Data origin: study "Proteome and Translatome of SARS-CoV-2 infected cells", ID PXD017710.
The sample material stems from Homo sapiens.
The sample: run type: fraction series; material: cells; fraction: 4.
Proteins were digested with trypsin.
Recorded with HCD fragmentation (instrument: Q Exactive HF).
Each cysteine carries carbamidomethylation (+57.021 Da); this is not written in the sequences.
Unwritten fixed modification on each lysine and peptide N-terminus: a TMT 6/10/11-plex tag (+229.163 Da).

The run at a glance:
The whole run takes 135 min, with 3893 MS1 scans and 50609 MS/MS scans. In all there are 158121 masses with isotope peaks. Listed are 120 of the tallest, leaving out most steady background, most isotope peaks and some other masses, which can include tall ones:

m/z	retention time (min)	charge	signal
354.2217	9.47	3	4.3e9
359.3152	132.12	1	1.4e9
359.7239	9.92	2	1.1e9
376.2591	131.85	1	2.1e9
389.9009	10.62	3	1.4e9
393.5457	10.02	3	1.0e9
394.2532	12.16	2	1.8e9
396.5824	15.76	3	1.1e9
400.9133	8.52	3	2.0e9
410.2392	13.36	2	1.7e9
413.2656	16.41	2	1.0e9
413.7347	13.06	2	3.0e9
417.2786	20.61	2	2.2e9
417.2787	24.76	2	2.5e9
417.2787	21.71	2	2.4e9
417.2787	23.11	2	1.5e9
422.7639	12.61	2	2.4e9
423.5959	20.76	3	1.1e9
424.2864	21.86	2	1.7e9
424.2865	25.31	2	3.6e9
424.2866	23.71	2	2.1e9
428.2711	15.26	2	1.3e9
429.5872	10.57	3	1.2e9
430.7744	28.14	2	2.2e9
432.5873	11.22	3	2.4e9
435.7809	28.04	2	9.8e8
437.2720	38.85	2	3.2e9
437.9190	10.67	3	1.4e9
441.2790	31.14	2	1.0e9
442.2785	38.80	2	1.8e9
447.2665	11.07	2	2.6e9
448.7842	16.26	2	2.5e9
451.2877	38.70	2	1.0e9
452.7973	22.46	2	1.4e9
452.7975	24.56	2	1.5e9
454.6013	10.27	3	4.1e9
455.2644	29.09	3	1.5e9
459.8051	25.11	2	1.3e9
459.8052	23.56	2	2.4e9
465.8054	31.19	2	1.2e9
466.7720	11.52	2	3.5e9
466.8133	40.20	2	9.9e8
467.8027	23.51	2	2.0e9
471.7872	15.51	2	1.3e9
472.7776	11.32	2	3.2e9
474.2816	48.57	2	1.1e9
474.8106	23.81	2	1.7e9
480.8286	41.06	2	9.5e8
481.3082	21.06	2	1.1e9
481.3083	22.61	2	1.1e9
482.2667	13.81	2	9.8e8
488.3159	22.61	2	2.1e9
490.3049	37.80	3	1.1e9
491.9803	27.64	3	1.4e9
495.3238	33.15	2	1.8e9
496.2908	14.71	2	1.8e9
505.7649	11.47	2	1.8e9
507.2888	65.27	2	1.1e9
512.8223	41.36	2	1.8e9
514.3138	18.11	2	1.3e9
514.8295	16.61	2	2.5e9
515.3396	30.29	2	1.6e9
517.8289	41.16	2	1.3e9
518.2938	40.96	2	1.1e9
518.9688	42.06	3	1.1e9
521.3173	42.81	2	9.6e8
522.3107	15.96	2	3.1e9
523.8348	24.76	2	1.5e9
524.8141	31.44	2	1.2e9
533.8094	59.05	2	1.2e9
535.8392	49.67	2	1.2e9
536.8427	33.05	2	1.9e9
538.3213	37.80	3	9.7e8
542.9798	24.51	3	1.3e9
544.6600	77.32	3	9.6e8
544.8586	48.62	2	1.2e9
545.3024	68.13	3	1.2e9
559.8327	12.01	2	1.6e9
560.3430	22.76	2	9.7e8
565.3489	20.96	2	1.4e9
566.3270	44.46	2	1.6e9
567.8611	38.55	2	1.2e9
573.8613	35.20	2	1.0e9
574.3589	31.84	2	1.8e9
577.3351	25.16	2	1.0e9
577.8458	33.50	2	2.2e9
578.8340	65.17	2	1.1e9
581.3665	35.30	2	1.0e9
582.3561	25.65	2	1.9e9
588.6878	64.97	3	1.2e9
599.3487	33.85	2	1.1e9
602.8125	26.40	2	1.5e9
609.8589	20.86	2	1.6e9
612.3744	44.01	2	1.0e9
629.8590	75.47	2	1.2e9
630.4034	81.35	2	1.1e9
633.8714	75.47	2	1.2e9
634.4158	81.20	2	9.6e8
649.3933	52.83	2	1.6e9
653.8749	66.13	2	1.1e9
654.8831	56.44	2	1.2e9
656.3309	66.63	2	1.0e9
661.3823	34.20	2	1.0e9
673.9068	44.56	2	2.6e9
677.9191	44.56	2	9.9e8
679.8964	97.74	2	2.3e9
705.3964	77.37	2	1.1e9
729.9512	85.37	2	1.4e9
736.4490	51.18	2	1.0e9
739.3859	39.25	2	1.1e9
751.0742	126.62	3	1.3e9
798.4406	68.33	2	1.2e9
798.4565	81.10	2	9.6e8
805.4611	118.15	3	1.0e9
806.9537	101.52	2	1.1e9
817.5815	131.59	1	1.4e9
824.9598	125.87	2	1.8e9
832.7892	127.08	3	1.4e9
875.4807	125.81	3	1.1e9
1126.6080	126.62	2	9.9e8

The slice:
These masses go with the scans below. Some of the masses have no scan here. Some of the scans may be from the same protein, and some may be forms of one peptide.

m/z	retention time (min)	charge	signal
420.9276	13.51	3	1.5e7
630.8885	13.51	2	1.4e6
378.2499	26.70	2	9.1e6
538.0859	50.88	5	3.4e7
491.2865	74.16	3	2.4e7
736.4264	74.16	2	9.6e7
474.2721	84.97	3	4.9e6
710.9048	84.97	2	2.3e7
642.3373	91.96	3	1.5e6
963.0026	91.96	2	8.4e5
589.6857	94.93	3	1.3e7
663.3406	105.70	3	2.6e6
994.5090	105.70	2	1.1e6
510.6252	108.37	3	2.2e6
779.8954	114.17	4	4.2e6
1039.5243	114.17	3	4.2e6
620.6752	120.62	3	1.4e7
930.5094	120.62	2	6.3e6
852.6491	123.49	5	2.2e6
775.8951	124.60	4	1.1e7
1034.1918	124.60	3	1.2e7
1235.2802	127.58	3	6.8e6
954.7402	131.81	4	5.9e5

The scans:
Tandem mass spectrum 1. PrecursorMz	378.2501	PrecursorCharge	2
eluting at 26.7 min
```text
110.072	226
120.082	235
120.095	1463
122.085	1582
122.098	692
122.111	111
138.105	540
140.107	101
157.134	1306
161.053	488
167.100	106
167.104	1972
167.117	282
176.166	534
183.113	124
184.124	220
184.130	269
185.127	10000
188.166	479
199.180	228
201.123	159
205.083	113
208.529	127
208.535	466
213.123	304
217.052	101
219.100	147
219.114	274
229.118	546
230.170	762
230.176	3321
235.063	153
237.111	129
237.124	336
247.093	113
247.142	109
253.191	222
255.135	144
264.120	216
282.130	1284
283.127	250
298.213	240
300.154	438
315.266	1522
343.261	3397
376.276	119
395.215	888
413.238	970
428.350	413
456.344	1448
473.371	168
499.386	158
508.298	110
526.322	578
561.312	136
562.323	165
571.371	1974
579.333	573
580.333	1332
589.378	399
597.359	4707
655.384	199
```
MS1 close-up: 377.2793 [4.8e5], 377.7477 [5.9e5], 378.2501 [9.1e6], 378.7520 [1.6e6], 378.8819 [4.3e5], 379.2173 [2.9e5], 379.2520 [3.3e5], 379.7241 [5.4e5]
Interpreted peaks: -
What it could be: no peptide assigned

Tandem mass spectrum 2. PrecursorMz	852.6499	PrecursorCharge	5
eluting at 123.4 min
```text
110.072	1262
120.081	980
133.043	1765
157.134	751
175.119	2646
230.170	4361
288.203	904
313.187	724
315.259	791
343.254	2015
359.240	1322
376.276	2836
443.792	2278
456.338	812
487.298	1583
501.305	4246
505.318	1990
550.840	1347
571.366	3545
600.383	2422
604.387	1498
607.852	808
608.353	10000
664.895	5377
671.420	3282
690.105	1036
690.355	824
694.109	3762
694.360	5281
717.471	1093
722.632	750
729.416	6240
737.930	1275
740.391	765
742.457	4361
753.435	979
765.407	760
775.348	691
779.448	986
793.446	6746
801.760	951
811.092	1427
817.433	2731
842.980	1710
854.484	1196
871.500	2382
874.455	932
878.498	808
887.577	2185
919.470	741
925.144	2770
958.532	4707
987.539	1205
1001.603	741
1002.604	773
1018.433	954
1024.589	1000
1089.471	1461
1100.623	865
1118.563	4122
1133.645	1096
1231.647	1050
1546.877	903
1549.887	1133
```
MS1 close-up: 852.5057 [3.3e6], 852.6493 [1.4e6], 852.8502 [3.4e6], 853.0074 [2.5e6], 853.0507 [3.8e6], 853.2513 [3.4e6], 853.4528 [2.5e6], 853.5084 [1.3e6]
Interpreted peaks: 175.119 y1, 288.203 y2, 359.240 y3, 487.298 y4, 600.383 y5, 671.420 y6, 742.457 y7, 871.500 y8, 958.532 y9, 1118.563 y10, 1231.647 y11, 443.792 b4^2, 1001.603 b5, 501.305 b5^2, 550.840 b6^2, 608.353 b7^2, 664.895 b8^2, 729.416 b9^2, 793.446 b10^2, 842.980 b11^2, 878.498 b12^2, 765.407 b17^3, 811.092 b18^3, 925.144 b22^3, 313.187 internal ALQ, 110.072 H immonium, 133.043 C(cam) immonium, 230.170 whole tag, 1002.604 b5 13C
What it could be:
1. KLADDVDLEQVANETHGHVGADLAALCSEAALQAIR - 98%

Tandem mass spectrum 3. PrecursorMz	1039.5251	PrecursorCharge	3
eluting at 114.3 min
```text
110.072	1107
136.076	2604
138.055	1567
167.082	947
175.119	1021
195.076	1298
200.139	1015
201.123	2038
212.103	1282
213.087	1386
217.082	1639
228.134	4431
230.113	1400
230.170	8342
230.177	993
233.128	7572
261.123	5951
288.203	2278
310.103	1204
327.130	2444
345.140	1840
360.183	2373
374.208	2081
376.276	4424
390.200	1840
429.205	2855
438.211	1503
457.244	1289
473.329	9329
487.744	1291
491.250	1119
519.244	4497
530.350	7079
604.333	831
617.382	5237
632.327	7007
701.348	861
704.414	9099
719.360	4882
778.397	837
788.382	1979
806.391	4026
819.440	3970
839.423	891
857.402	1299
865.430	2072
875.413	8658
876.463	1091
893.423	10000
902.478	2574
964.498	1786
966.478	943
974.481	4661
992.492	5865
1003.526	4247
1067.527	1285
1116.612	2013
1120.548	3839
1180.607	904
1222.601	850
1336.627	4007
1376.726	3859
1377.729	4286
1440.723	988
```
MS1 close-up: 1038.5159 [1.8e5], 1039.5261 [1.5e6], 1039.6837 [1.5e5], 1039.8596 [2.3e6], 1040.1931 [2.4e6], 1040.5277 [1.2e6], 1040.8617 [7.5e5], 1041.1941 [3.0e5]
Interpreted peaks: 376.276 y1, 473.329 y2, 530.350 y3, 617.382 y4, 704.414 y5, 819.440 y6, 966.478 y7, 1067.527 y8, 1180.607 y9, 1440.723 y11, 390.200 b1, 519.244 b2, 632.327 b3, 719.360 b4, 806.391 b5, 893.423 b6, 992.492 b7, 1120.548 b8, 1336.627 b10, 902.478 y7-CH4SO, 1003.526 y8-CH4SO, 1116.612 y9-CH4SO, 1376.726 y11-CH4SO, 701.348 b4-H2O, 788.382 b5-H2O, 875.413 b6-H2O, 974.481 b7-H2O, 491.250 a2, 604.333 a3, 778.397 a5, 865.430 a6, 964.498 a7, 200.139 internal VQ-CO, 201.123 internal LS, 212.103 internal QT-H2O, 217.082 internal TD, 228.134 internal VQ, 230.113 internal QT, 233.128 internal PY-CO, 261.123 internal PY, 327.130 internal QTD-H2O, 345.140 internal QTD, 374.208 internal LPY, 136.076 Y immonium, 230.170 whole tag, 1377.729 y11-CH4SO 13C
What it could be:
1. CELSSSVQTDINLPYLTM[Oxidation]DSSGPK - 99%

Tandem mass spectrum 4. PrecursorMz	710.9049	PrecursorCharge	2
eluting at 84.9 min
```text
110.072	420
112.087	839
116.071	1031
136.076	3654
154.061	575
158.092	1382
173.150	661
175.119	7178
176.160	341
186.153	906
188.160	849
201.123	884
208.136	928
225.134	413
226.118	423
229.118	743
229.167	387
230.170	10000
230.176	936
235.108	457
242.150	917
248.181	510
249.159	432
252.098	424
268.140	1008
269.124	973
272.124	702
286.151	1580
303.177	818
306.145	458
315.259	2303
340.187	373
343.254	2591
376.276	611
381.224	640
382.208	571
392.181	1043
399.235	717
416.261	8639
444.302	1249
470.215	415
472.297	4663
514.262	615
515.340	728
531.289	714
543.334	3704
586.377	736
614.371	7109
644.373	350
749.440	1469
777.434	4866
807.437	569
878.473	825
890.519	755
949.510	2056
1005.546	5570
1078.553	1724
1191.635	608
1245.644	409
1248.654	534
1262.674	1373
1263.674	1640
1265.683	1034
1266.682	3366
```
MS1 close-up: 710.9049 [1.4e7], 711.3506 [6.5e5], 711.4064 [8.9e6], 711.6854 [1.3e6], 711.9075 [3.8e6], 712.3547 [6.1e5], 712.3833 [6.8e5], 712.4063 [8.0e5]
Interpreted peaks: 175.119 y1, 303.177 y2, 416.261 y3, 531.289 y4, 644.373 y5, 807.437 y6, 878.473 y7, 949.510 y8, 1078.553 y9, 343.254 b1, 472.297 b2, 543.334 b3, 614.371 b4, 777.434 b5, 890.519 b6, 1005.546 b7, 158.092 y1-NH3, 286.151 y2-NH3, 399.235 y3-NH3, 514.262 y4-NH3, 315.259 a1, 444.302 a2, 515.340 a3, 586.377 a4, 749.440 a5, 201.123 internal LD-CO, 229.118 internal LD, 235.108 internal AY, 242.150 internal LQ, 272.124 internal EAA, 306.145 internal AAY, 392.181 internal YLD, 112.087 R-NH3 immonium, 136.076 Y immonium, 230.170 whole tag
What it could be:
1. LEAAYLDLQR - 99%

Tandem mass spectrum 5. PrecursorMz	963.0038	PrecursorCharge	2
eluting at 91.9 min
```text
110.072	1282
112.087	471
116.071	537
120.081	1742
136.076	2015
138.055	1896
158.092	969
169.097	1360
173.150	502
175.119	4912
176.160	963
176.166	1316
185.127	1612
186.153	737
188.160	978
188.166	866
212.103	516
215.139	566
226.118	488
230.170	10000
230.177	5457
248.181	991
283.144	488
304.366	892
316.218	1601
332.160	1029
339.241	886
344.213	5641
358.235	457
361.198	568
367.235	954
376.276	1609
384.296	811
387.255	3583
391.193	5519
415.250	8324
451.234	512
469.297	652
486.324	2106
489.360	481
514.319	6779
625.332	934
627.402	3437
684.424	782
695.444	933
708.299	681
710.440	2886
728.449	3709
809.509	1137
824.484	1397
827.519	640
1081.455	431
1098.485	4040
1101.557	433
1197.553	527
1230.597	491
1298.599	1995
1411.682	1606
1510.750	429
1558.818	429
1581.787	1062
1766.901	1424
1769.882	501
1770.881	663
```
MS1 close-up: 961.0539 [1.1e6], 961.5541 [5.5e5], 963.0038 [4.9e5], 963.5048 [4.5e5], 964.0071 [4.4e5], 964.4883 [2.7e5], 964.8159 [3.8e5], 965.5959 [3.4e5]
Interpreted peaks: 175.119 y1, 391.193 y3, 1098.485 y9, 1197.553 y10, 1298.599 y11, 1411.682 y12, 1510.750 y13, 1581.787 y14, 344.213 b1, 415.250 b2, 514.319 b3, 627.402 b4, 728.449 b5, 827.519 b6, 158.092 y1-NH3, 1081.455 y9-NH3, 710.440 b5-H2O, 809.509 b6-H2O, 316.218 a1, 387.255 a2, 486.324 a3, 169.097 internal PA, 215.139 internal IT, 332.160 internal PAY, 708.299 internal PAYFND, 112.087 R-NH3 immonium, 120.081 F immonium, 136.076 Y immonium, 230.170 whole tag
What it could be:
1. NAVITVPAYFNDSQ[Deamidated]R - 98%

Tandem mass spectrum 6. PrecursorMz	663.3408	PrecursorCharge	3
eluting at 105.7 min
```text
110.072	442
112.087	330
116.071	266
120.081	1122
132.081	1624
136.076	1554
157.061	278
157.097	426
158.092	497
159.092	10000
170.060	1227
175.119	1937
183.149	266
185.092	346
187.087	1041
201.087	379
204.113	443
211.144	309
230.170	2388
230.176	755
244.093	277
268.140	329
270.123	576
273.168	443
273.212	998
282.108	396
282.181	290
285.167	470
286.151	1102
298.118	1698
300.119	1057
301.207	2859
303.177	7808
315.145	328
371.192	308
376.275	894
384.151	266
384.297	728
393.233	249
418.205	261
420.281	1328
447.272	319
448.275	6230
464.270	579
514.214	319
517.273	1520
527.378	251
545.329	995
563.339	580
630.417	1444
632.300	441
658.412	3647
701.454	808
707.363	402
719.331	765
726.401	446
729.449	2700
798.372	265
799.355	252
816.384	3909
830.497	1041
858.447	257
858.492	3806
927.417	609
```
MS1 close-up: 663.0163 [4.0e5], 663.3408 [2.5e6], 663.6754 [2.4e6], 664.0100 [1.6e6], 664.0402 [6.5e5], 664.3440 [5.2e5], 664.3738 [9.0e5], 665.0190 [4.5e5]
Interpreted peaks: 175.119 y1, 303.177 y2, 418.205 y3, 517.273 y4, 632.300 y5, 719.331 y6, 816.384 y7, 301.207 b1, 448.275 b2, 545.329 b3, 658.412 b4, 729.449 b5, 858.492 b6, 158.092 y1-NH3, 285.167 y2-H2O, 286.151 y2-NH3, 798.372 y7-H2O, 799.355 y7-NH3, 927.417 y8-NH3, 273.212 a1, 420.281 a2, 630.417 a4, 701.454 a5, 830.497 a6, 157.097 internal PS-CO, 183.149 internal PL-CO, 185.092 internal PS, 201.087 internal AE, 211.144 internal PL, 244.093 internal DQ, 282.108 internal PSD-H2O, 282.181 internal PLA, 300.119 internal PSD, 315.145 internal WQ, 514.214 internal PSDVD, 112.087 R-NH3 immonium, 120.081 F immonium, 159.092 W immonium, 230.170 whole tag
What it could be:
1. AFPLAEWQPSDVDQR - 99%

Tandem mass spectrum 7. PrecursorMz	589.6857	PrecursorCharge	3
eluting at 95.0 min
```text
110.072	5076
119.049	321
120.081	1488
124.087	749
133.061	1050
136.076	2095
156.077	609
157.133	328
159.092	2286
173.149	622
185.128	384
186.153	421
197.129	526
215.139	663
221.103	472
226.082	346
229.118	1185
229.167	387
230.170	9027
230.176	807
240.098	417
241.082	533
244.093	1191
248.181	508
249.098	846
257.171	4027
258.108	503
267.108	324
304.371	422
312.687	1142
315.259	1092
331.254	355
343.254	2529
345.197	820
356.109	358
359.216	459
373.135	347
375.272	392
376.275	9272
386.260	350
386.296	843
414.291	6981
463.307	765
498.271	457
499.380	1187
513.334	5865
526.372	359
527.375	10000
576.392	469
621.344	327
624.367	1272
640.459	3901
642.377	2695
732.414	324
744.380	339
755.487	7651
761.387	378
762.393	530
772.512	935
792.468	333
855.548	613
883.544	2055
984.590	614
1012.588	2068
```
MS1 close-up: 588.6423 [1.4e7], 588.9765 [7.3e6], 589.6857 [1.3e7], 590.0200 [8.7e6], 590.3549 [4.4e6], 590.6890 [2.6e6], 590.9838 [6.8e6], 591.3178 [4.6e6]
Interpreted peaks: 376.275 y1, 513.334 y2, 257.171 y2^2, 642.377 y3, 343.254 b1, 414.291 b2, 527.375 b3, 640.459 b4, 755.487 b5, 883.544 b6, 1012.588 b7, 624.367 y3-H2O, 312.687 y3-H2O^2, 498.271 y6-NH3^2, 315.259 a1, 386.296 a2, 499.380 a3, 855.548 a6, 984.590 a7, 157.133 internal AI-CO, 185.128 internal AI, 229.118 internal LD, 240.098 internal QE-H2O, 244.093 internal DQ, 249.098 internal EH-H2O, 258.108 internal QE, 267.108 internal EH, 373.135 internal DQE, 110.072 H immonium, 230.170 whole tag
What it could be:
1. LAILDQELEHK - 99%

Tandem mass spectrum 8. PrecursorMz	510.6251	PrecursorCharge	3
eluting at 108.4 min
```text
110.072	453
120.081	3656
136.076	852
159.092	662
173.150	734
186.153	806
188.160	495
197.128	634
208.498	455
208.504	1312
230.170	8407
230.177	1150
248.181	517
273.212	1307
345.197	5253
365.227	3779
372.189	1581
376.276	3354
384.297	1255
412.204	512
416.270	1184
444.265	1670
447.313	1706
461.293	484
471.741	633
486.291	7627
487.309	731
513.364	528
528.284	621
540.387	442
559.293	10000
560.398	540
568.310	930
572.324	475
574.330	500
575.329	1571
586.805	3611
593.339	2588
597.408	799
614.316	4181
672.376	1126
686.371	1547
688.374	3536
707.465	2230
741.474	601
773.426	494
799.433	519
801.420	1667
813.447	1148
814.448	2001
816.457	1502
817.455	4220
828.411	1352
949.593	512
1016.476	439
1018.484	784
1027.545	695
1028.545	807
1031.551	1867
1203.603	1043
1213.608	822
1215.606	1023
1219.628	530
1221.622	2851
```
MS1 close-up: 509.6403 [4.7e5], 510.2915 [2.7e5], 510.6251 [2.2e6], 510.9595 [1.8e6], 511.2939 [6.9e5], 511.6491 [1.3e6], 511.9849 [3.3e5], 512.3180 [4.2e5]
Interpreted peaks: 376.276 y1, 447.313 y2, 560.398 y3, 707.465 y4, 486.291 y6^2, 593.339 y8^2, 345.197 b1, 444.265 b2, 559.293 b3, 672.376 b4, 416.270 a2, 120.081 F immonium, 230.170 whole tag
What it could be:
1. DVDLEFLAK with a sodium ion in place of a proton (+21.982 Da); the site is not settled - 90%

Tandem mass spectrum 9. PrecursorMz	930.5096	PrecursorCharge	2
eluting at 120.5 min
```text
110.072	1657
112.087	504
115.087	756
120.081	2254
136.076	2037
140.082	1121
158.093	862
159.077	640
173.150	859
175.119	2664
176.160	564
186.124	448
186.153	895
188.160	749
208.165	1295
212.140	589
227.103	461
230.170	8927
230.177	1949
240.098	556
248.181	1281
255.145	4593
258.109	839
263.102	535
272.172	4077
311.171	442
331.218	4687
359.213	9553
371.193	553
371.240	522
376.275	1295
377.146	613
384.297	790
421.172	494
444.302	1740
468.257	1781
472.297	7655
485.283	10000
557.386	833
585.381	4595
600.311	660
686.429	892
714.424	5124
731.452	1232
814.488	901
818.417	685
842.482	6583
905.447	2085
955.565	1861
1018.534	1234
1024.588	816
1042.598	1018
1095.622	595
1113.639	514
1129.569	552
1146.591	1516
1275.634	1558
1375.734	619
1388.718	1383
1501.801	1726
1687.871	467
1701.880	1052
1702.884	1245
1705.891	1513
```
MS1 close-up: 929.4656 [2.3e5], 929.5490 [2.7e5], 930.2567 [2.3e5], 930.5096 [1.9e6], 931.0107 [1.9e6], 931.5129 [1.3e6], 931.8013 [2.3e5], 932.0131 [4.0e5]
Interpreted peaks: 175.119 y1, 272.172 y2, 371.240 y3, 485.283 y4, 600.311 y5, 818.417 y7, 905.447 y8, 1018.534 y9, 1146.591 y10, 1275.634 y11, 1388.718 y12, 1501.801 y13, 359.213 b1, 472.297 b2, 585.381 b3, 714.424 b4, 842.482 b5, 955.565 b6, 1042.598 b7, 1113.639 b8, 1375.734 b10, 158.093 y1-NH3, 255.145 y2-NH3, 468.257 y4-NH3, 1129.569 y10-NH3, 1024.588 b7-H2O, 1095.622 b8-H2O, 331.218 a1, 444.302 a2, 557.386 a3, 686.429 a4, 814.488 a5, 159.077 internal SA, 240.098 internal EQ-H2O, 258.109 internal EQ, 263.102 internal FD, 311.171 internal NVP, 371.193 internal LEQ, 377.146 internal FDN, 421.172 internal SAFD, 112.087 R-NH3 immonium, 120.081 F immonium, 230.170 whole tag
What it could be:
1. ELLEQISAFDNVPR - 99%

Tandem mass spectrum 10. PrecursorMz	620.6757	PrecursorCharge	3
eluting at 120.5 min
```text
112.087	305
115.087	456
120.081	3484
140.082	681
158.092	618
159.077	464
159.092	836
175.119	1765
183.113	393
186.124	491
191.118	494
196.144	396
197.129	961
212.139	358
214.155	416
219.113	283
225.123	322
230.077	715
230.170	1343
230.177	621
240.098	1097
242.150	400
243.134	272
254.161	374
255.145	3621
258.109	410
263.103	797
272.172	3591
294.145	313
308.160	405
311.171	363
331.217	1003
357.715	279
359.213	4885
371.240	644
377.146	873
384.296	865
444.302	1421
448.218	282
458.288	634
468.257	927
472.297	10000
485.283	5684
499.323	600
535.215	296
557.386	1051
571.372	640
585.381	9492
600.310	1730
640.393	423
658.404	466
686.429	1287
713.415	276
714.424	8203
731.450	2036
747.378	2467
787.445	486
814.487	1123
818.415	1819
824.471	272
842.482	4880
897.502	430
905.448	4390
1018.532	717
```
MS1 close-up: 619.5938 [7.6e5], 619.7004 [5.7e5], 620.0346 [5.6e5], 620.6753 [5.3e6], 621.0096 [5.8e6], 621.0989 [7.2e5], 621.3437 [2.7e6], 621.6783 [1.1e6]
The same neutral mass as scan 9, in a different charge state and at about the same time. Shared peaks include scan 9's y1, y2, y3, y4, y5, y7, y8 and y9.
Interpreted peaks: 175.119 y1, 272.172 y2, 371.240 y3, 186.124 y3^2, 485.283 y4, 600.310 y5, 747.378 y6, 818.415 y7, 905.448 y8, 1018.532 y9, 359.213 b1, 472.297 b2, 585.381 b3, 714.424 b4, 842.482 b5, 158.092 y1-NH3, 254.161 y2-H2O, 255.145 y2-NH3, 468.257 y4-NH3, 824.471 b5-H2O, 331.217 a1, 444.302 a2, 557.386 a3, 686.429 a4, 814.487 a5, 159.077 internal SA, 191.118 internal AF-CO, 197.129 internal VP, 214.155 internal QI-CO, 219.113 internal AF, 225.123 internal LE-H2O, 230.077 internal DN, 240.098 internal EQ-H2O, 242.150 internal QI, 243.134 internal LE, 258.109 internal EQ, 263.103 internal FD, 311.171 internal NVP, 377.146 internal FDN, 112.087 R-NH3 immonium, 120.081 F immonium, 230.170 whole tag
What it could be:
1. ELLEQISAFDNVPR - 99%

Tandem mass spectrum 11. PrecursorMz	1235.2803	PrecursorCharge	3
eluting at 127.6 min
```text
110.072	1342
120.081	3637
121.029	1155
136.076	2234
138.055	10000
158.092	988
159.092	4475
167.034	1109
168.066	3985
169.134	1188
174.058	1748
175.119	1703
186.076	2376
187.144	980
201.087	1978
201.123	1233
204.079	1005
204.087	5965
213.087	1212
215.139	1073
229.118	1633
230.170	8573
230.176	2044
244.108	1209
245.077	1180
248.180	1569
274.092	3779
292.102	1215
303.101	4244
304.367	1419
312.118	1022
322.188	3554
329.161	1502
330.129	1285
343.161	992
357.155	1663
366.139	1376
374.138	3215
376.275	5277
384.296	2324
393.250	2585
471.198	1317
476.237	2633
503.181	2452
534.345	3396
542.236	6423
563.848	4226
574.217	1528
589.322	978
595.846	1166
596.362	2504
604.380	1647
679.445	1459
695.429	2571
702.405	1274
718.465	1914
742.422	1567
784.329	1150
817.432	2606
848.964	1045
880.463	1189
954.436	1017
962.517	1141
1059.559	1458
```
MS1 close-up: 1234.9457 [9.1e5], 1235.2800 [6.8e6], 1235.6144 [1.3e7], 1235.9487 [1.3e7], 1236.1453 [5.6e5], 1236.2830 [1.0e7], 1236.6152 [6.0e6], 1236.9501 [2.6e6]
Interpreted peaks: 175.119 y1, 322.188 y2, 784.329 y6, 954.436 y8, 595.846 b6^2, 158.092 y1-NH3, 880.463 b11-H2O^2, 120.081 F immonium, 230.170 whole tag
What it could be:
1. KM[Oxidation]DLIDLEDETIDAEVMNSLAVTMDDFR - 45%
2. KMDLIDLEDETIDAEVM[Oxidation]NSLAVTMDDFR - 15%

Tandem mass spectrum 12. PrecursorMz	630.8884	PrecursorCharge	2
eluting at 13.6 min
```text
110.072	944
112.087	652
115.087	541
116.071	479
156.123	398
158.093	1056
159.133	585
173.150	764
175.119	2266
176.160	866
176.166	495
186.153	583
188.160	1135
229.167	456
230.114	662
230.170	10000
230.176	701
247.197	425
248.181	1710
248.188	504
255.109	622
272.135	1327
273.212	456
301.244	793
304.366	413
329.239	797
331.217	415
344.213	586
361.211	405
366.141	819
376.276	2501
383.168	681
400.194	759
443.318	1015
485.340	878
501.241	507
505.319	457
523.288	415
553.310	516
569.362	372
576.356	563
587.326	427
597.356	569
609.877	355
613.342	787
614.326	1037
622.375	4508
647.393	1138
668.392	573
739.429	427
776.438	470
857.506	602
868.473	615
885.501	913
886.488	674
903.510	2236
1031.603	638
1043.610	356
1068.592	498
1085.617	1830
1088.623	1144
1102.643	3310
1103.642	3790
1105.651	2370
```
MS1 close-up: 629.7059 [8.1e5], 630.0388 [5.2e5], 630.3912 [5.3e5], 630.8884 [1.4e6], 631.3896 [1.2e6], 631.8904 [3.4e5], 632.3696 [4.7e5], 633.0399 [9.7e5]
Interpreted peaks: 376.276 y1, 505.319 y2, 576.356 y3, 647.393 y4, 776.438 y5, 329.239 b1, 485.340 b2, 885.501 b6, 597.356 b3-NH3, 668.392 b4-NH3, 739.429 b5-NH3, 868.473 b6-NH3, 301.244 a1, 857.506 a6, 622.375 prec-NH3^2, 112.087 R-NH3 immonium, 230.170 whole tag
What it could be:
1. VREAAEK - 99%

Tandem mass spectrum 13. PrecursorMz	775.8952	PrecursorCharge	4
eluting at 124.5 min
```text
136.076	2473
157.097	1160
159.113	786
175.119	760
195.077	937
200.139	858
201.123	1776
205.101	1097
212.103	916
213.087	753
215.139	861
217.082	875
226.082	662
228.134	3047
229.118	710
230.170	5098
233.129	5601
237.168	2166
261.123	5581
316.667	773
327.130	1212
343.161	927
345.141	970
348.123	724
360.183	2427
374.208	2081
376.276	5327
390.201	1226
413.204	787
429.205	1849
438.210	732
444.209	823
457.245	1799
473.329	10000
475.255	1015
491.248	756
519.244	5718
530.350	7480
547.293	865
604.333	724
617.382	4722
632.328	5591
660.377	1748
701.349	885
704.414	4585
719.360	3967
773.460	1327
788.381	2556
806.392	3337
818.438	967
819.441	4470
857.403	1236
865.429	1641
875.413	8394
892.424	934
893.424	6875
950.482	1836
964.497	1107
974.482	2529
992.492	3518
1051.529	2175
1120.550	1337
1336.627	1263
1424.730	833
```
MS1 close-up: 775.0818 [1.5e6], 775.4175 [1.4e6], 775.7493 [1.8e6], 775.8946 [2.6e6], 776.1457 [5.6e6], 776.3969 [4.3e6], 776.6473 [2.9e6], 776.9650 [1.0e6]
Against scan 3, the neutral mass is about 16.00 Da lighter. The peaks in common include that scan's b8, b10, y1, y2, y3, y4, y5 and y6. Moved by the same mass: scan 3's y7 to 950.482, y8 to 1051.529, y11 to 1424.730.
Interpreted peaks: 376.276 y1, 473.329 y2, 237.168 y2^2, 530.350 y3, 617.382 y4, 704.414 y5, 819.441 y6, 950.482 y7, 1051.529 y8, 1424.730 y11, 390.201 b1, 519.244 b2, 632.328 b3, 719.360 b4, 806.392 b5, 893.424 b6, 992.492 b7, 1120.550 b8, 1336.627 b10, 701.349 b4-H2O, 788.381 b5-H2O, 875.413 b6-H2O, 974.482 b7-H2O, 491.248 a2, 604.333 a3, 865.429 a6, 964.497 a7, 200.139 internal VQ-CO, 201.123 internal LS, 215.139 internal LT, 217.082 internal TD, 228.134 internal VQ, 229.118 internal DI, 233.129 internal PY-CO, 261.123 internal PY, 327.130 internal QTD-H2O, 343.161 internal DIN, 345.141 internal QTD, 348.123 internal TMD, 374.208 internal LPY, 444.209 internal VQTD, 475.255 internal PYLT, 136.076 Y immonium, 230.170 whole tag
What it could be:
1. CELSSSVQTDINLPYLTMDSSGPK - 99%

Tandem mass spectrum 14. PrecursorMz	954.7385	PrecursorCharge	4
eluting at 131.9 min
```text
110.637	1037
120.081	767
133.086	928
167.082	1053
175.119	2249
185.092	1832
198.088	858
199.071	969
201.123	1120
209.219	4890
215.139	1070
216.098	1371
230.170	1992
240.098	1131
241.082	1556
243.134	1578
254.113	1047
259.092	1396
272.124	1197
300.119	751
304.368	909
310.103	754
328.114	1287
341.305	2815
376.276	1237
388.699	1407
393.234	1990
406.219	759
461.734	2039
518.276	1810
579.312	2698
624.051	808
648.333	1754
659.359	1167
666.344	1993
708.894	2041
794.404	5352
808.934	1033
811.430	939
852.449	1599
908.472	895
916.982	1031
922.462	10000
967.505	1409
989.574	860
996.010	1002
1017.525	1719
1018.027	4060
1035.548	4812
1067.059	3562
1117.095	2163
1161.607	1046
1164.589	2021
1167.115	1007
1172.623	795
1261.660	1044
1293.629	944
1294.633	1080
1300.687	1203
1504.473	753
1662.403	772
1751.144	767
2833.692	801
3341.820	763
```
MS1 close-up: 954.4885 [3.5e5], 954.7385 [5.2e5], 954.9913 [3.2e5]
Interpreted peaks: -
What it could be: no reliable match
Several fragments fit a peptide of similar m/z: YWSQQIEESTTVVTTQSAEVGAAETTLTELRR [z=4] - 175.119 y1, 579.312 b2, 666.344 b3, 794.404 b4, 922.462 b5, 989.574 y8, 1035.548 b6, 1164.589 b7, 1293.629 b8

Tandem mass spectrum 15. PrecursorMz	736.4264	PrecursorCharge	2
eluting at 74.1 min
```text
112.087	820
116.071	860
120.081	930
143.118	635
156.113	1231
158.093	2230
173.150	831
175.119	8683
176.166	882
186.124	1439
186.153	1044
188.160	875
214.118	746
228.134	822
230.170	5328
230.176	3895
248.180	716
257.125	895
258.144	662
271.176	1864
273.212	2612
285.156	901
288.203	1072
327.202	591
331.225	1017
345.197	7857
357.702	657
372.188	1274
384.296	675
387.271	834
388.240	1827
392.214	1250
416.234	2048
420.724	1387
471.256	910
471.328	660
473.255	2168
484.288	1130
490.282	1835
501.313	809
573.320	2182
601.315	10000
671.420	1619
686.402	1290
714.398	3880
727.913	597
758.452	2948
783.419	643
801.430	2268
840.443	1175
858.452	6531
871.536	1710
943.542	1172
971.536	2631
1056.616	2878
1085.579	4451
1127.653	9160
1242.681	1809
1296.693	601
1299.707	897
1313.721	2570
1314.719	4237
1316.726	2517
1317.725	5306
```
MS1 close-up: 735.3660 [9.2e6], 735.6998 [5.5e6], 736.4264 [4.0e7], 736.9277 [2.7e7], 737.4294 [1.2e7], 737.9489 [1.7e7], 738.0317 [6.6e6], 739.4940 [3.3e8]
Interpreted peaks: 175.119 y1, 288.203 y2, 387.271 y3, 501.313 y4, 671.420 y6, 758.452 y7, 871.536 y8, 1056.616 y10, 1127.653 y11, 345.197 b1, 416.234 b2, 473.255 b3, 601.315 b4, 714.398 b5, 801.430 b6, 858.452 b7, 971.536 b8, 1085.579 b9, 158.093 y1-NH3, 271.176 y2-NH3, 484.288 y4-NH3, 783.419 b6-H2O, 840.443 b7-H2O, 388.240 a2, 573.320 a4, 686.402 a5, 943.542 a8, 727.913 prec-NH3^2, 186.124 internal NV-CO, 214.118 internal NV, 228.134 internal LN, 257.125 internal AGQ, 258.144 internal ISG, 285.156 internal GLN, 327.202 internal LNV, 372.188 internal SGLN, 112.087 R-NH3 immonium, 230.170 whole tag
What it could be:
1. DAGQISGLNVLR - 99%

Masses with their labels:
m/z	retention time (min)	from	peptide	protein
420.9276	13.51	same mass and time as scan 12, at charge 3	VREAAEK	HSPA9
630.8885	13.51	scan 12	VREAAEK	HSPA9
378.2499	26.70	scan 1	not assigned	-
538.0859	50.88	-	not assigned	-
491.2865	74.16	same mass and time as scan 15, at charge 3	DAGQISGLNVLR	HSPA9
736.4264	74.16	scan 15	DAGQISGLNVLR	HSPA9
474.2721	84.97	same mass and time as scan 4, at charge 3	LEAAYLDLQR	TBCA
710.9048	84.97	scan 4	LEAAYLDLQR	TBCA
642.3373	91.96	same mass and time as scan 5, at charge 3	NAVITVPAYFNDSQ[Deamidated]R	HSPA9 (or a close relative)
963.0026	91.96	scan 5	NAVITVPAYFNDSQ[Deamidated]R	HSPA9 (or a close relative)
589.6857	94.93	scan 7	LAILDQELEHK	TP53BP1
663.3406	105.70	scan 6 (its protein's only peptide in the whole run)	AFPLAEWQPSDVDQR	METTL26 (rests on one peptide)
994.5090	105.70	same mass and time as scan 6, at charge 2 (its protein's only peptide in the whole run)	AFPLAEWQPSDVDQR	METTL26 (rests on one peptide)
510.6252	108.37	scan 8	DVDLEFLAK and a sodium ion in place of a proton (+21.982 Da), position not fixed by the fragments	VCP
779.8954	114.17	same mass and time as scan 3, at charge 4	CELSSSVQTDINLPYLTM[Oxidation]DSSGPK	HSPA9
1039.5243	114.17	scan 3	CELSSSVQTDINLPYLTM[Oxidation]DSSGPK	HSPA9
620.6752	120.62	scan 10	ELLEQISAFDNVPR	LYAR
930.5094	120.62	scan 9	ELLEQISAFDNVPR	LYAR
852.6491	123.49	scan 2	KLADDVDLEQVANETHGHVGADLAALCSEAALQAIR	VCP
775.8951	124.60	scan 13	CELSSSVQTDINLPYLTMDSSGPK	HSPA9
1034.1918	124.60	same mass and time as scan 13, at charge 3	CELSSSVQTDINLPYLTMDSSGPK	HSPA9
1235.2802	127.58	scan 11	KM[Oxidation]DLIDLEDETIDAEVMNSLAVTMDDFR (only a guess)	VCP, if the peptide is right
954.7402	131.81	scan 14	not assigned	-

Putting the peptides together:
- Scans 2 and 8: 2 peptides of Transitional endoplasmic reticulum ATPase (VCP, P55072). These scans cover residues 389-424 and 669-677 of its 806 residues. Scan 11 may belong here too.
- Scans 3, 5, 12, 13 and 15: 4 peptides of Stress-70 protein, mitochondrial (HSPA9, P38646). These scans cover residues 188-202, 207-218, 308-314 and 317-340 of its 679 residues. 1 of the peptides could also come from a close relative.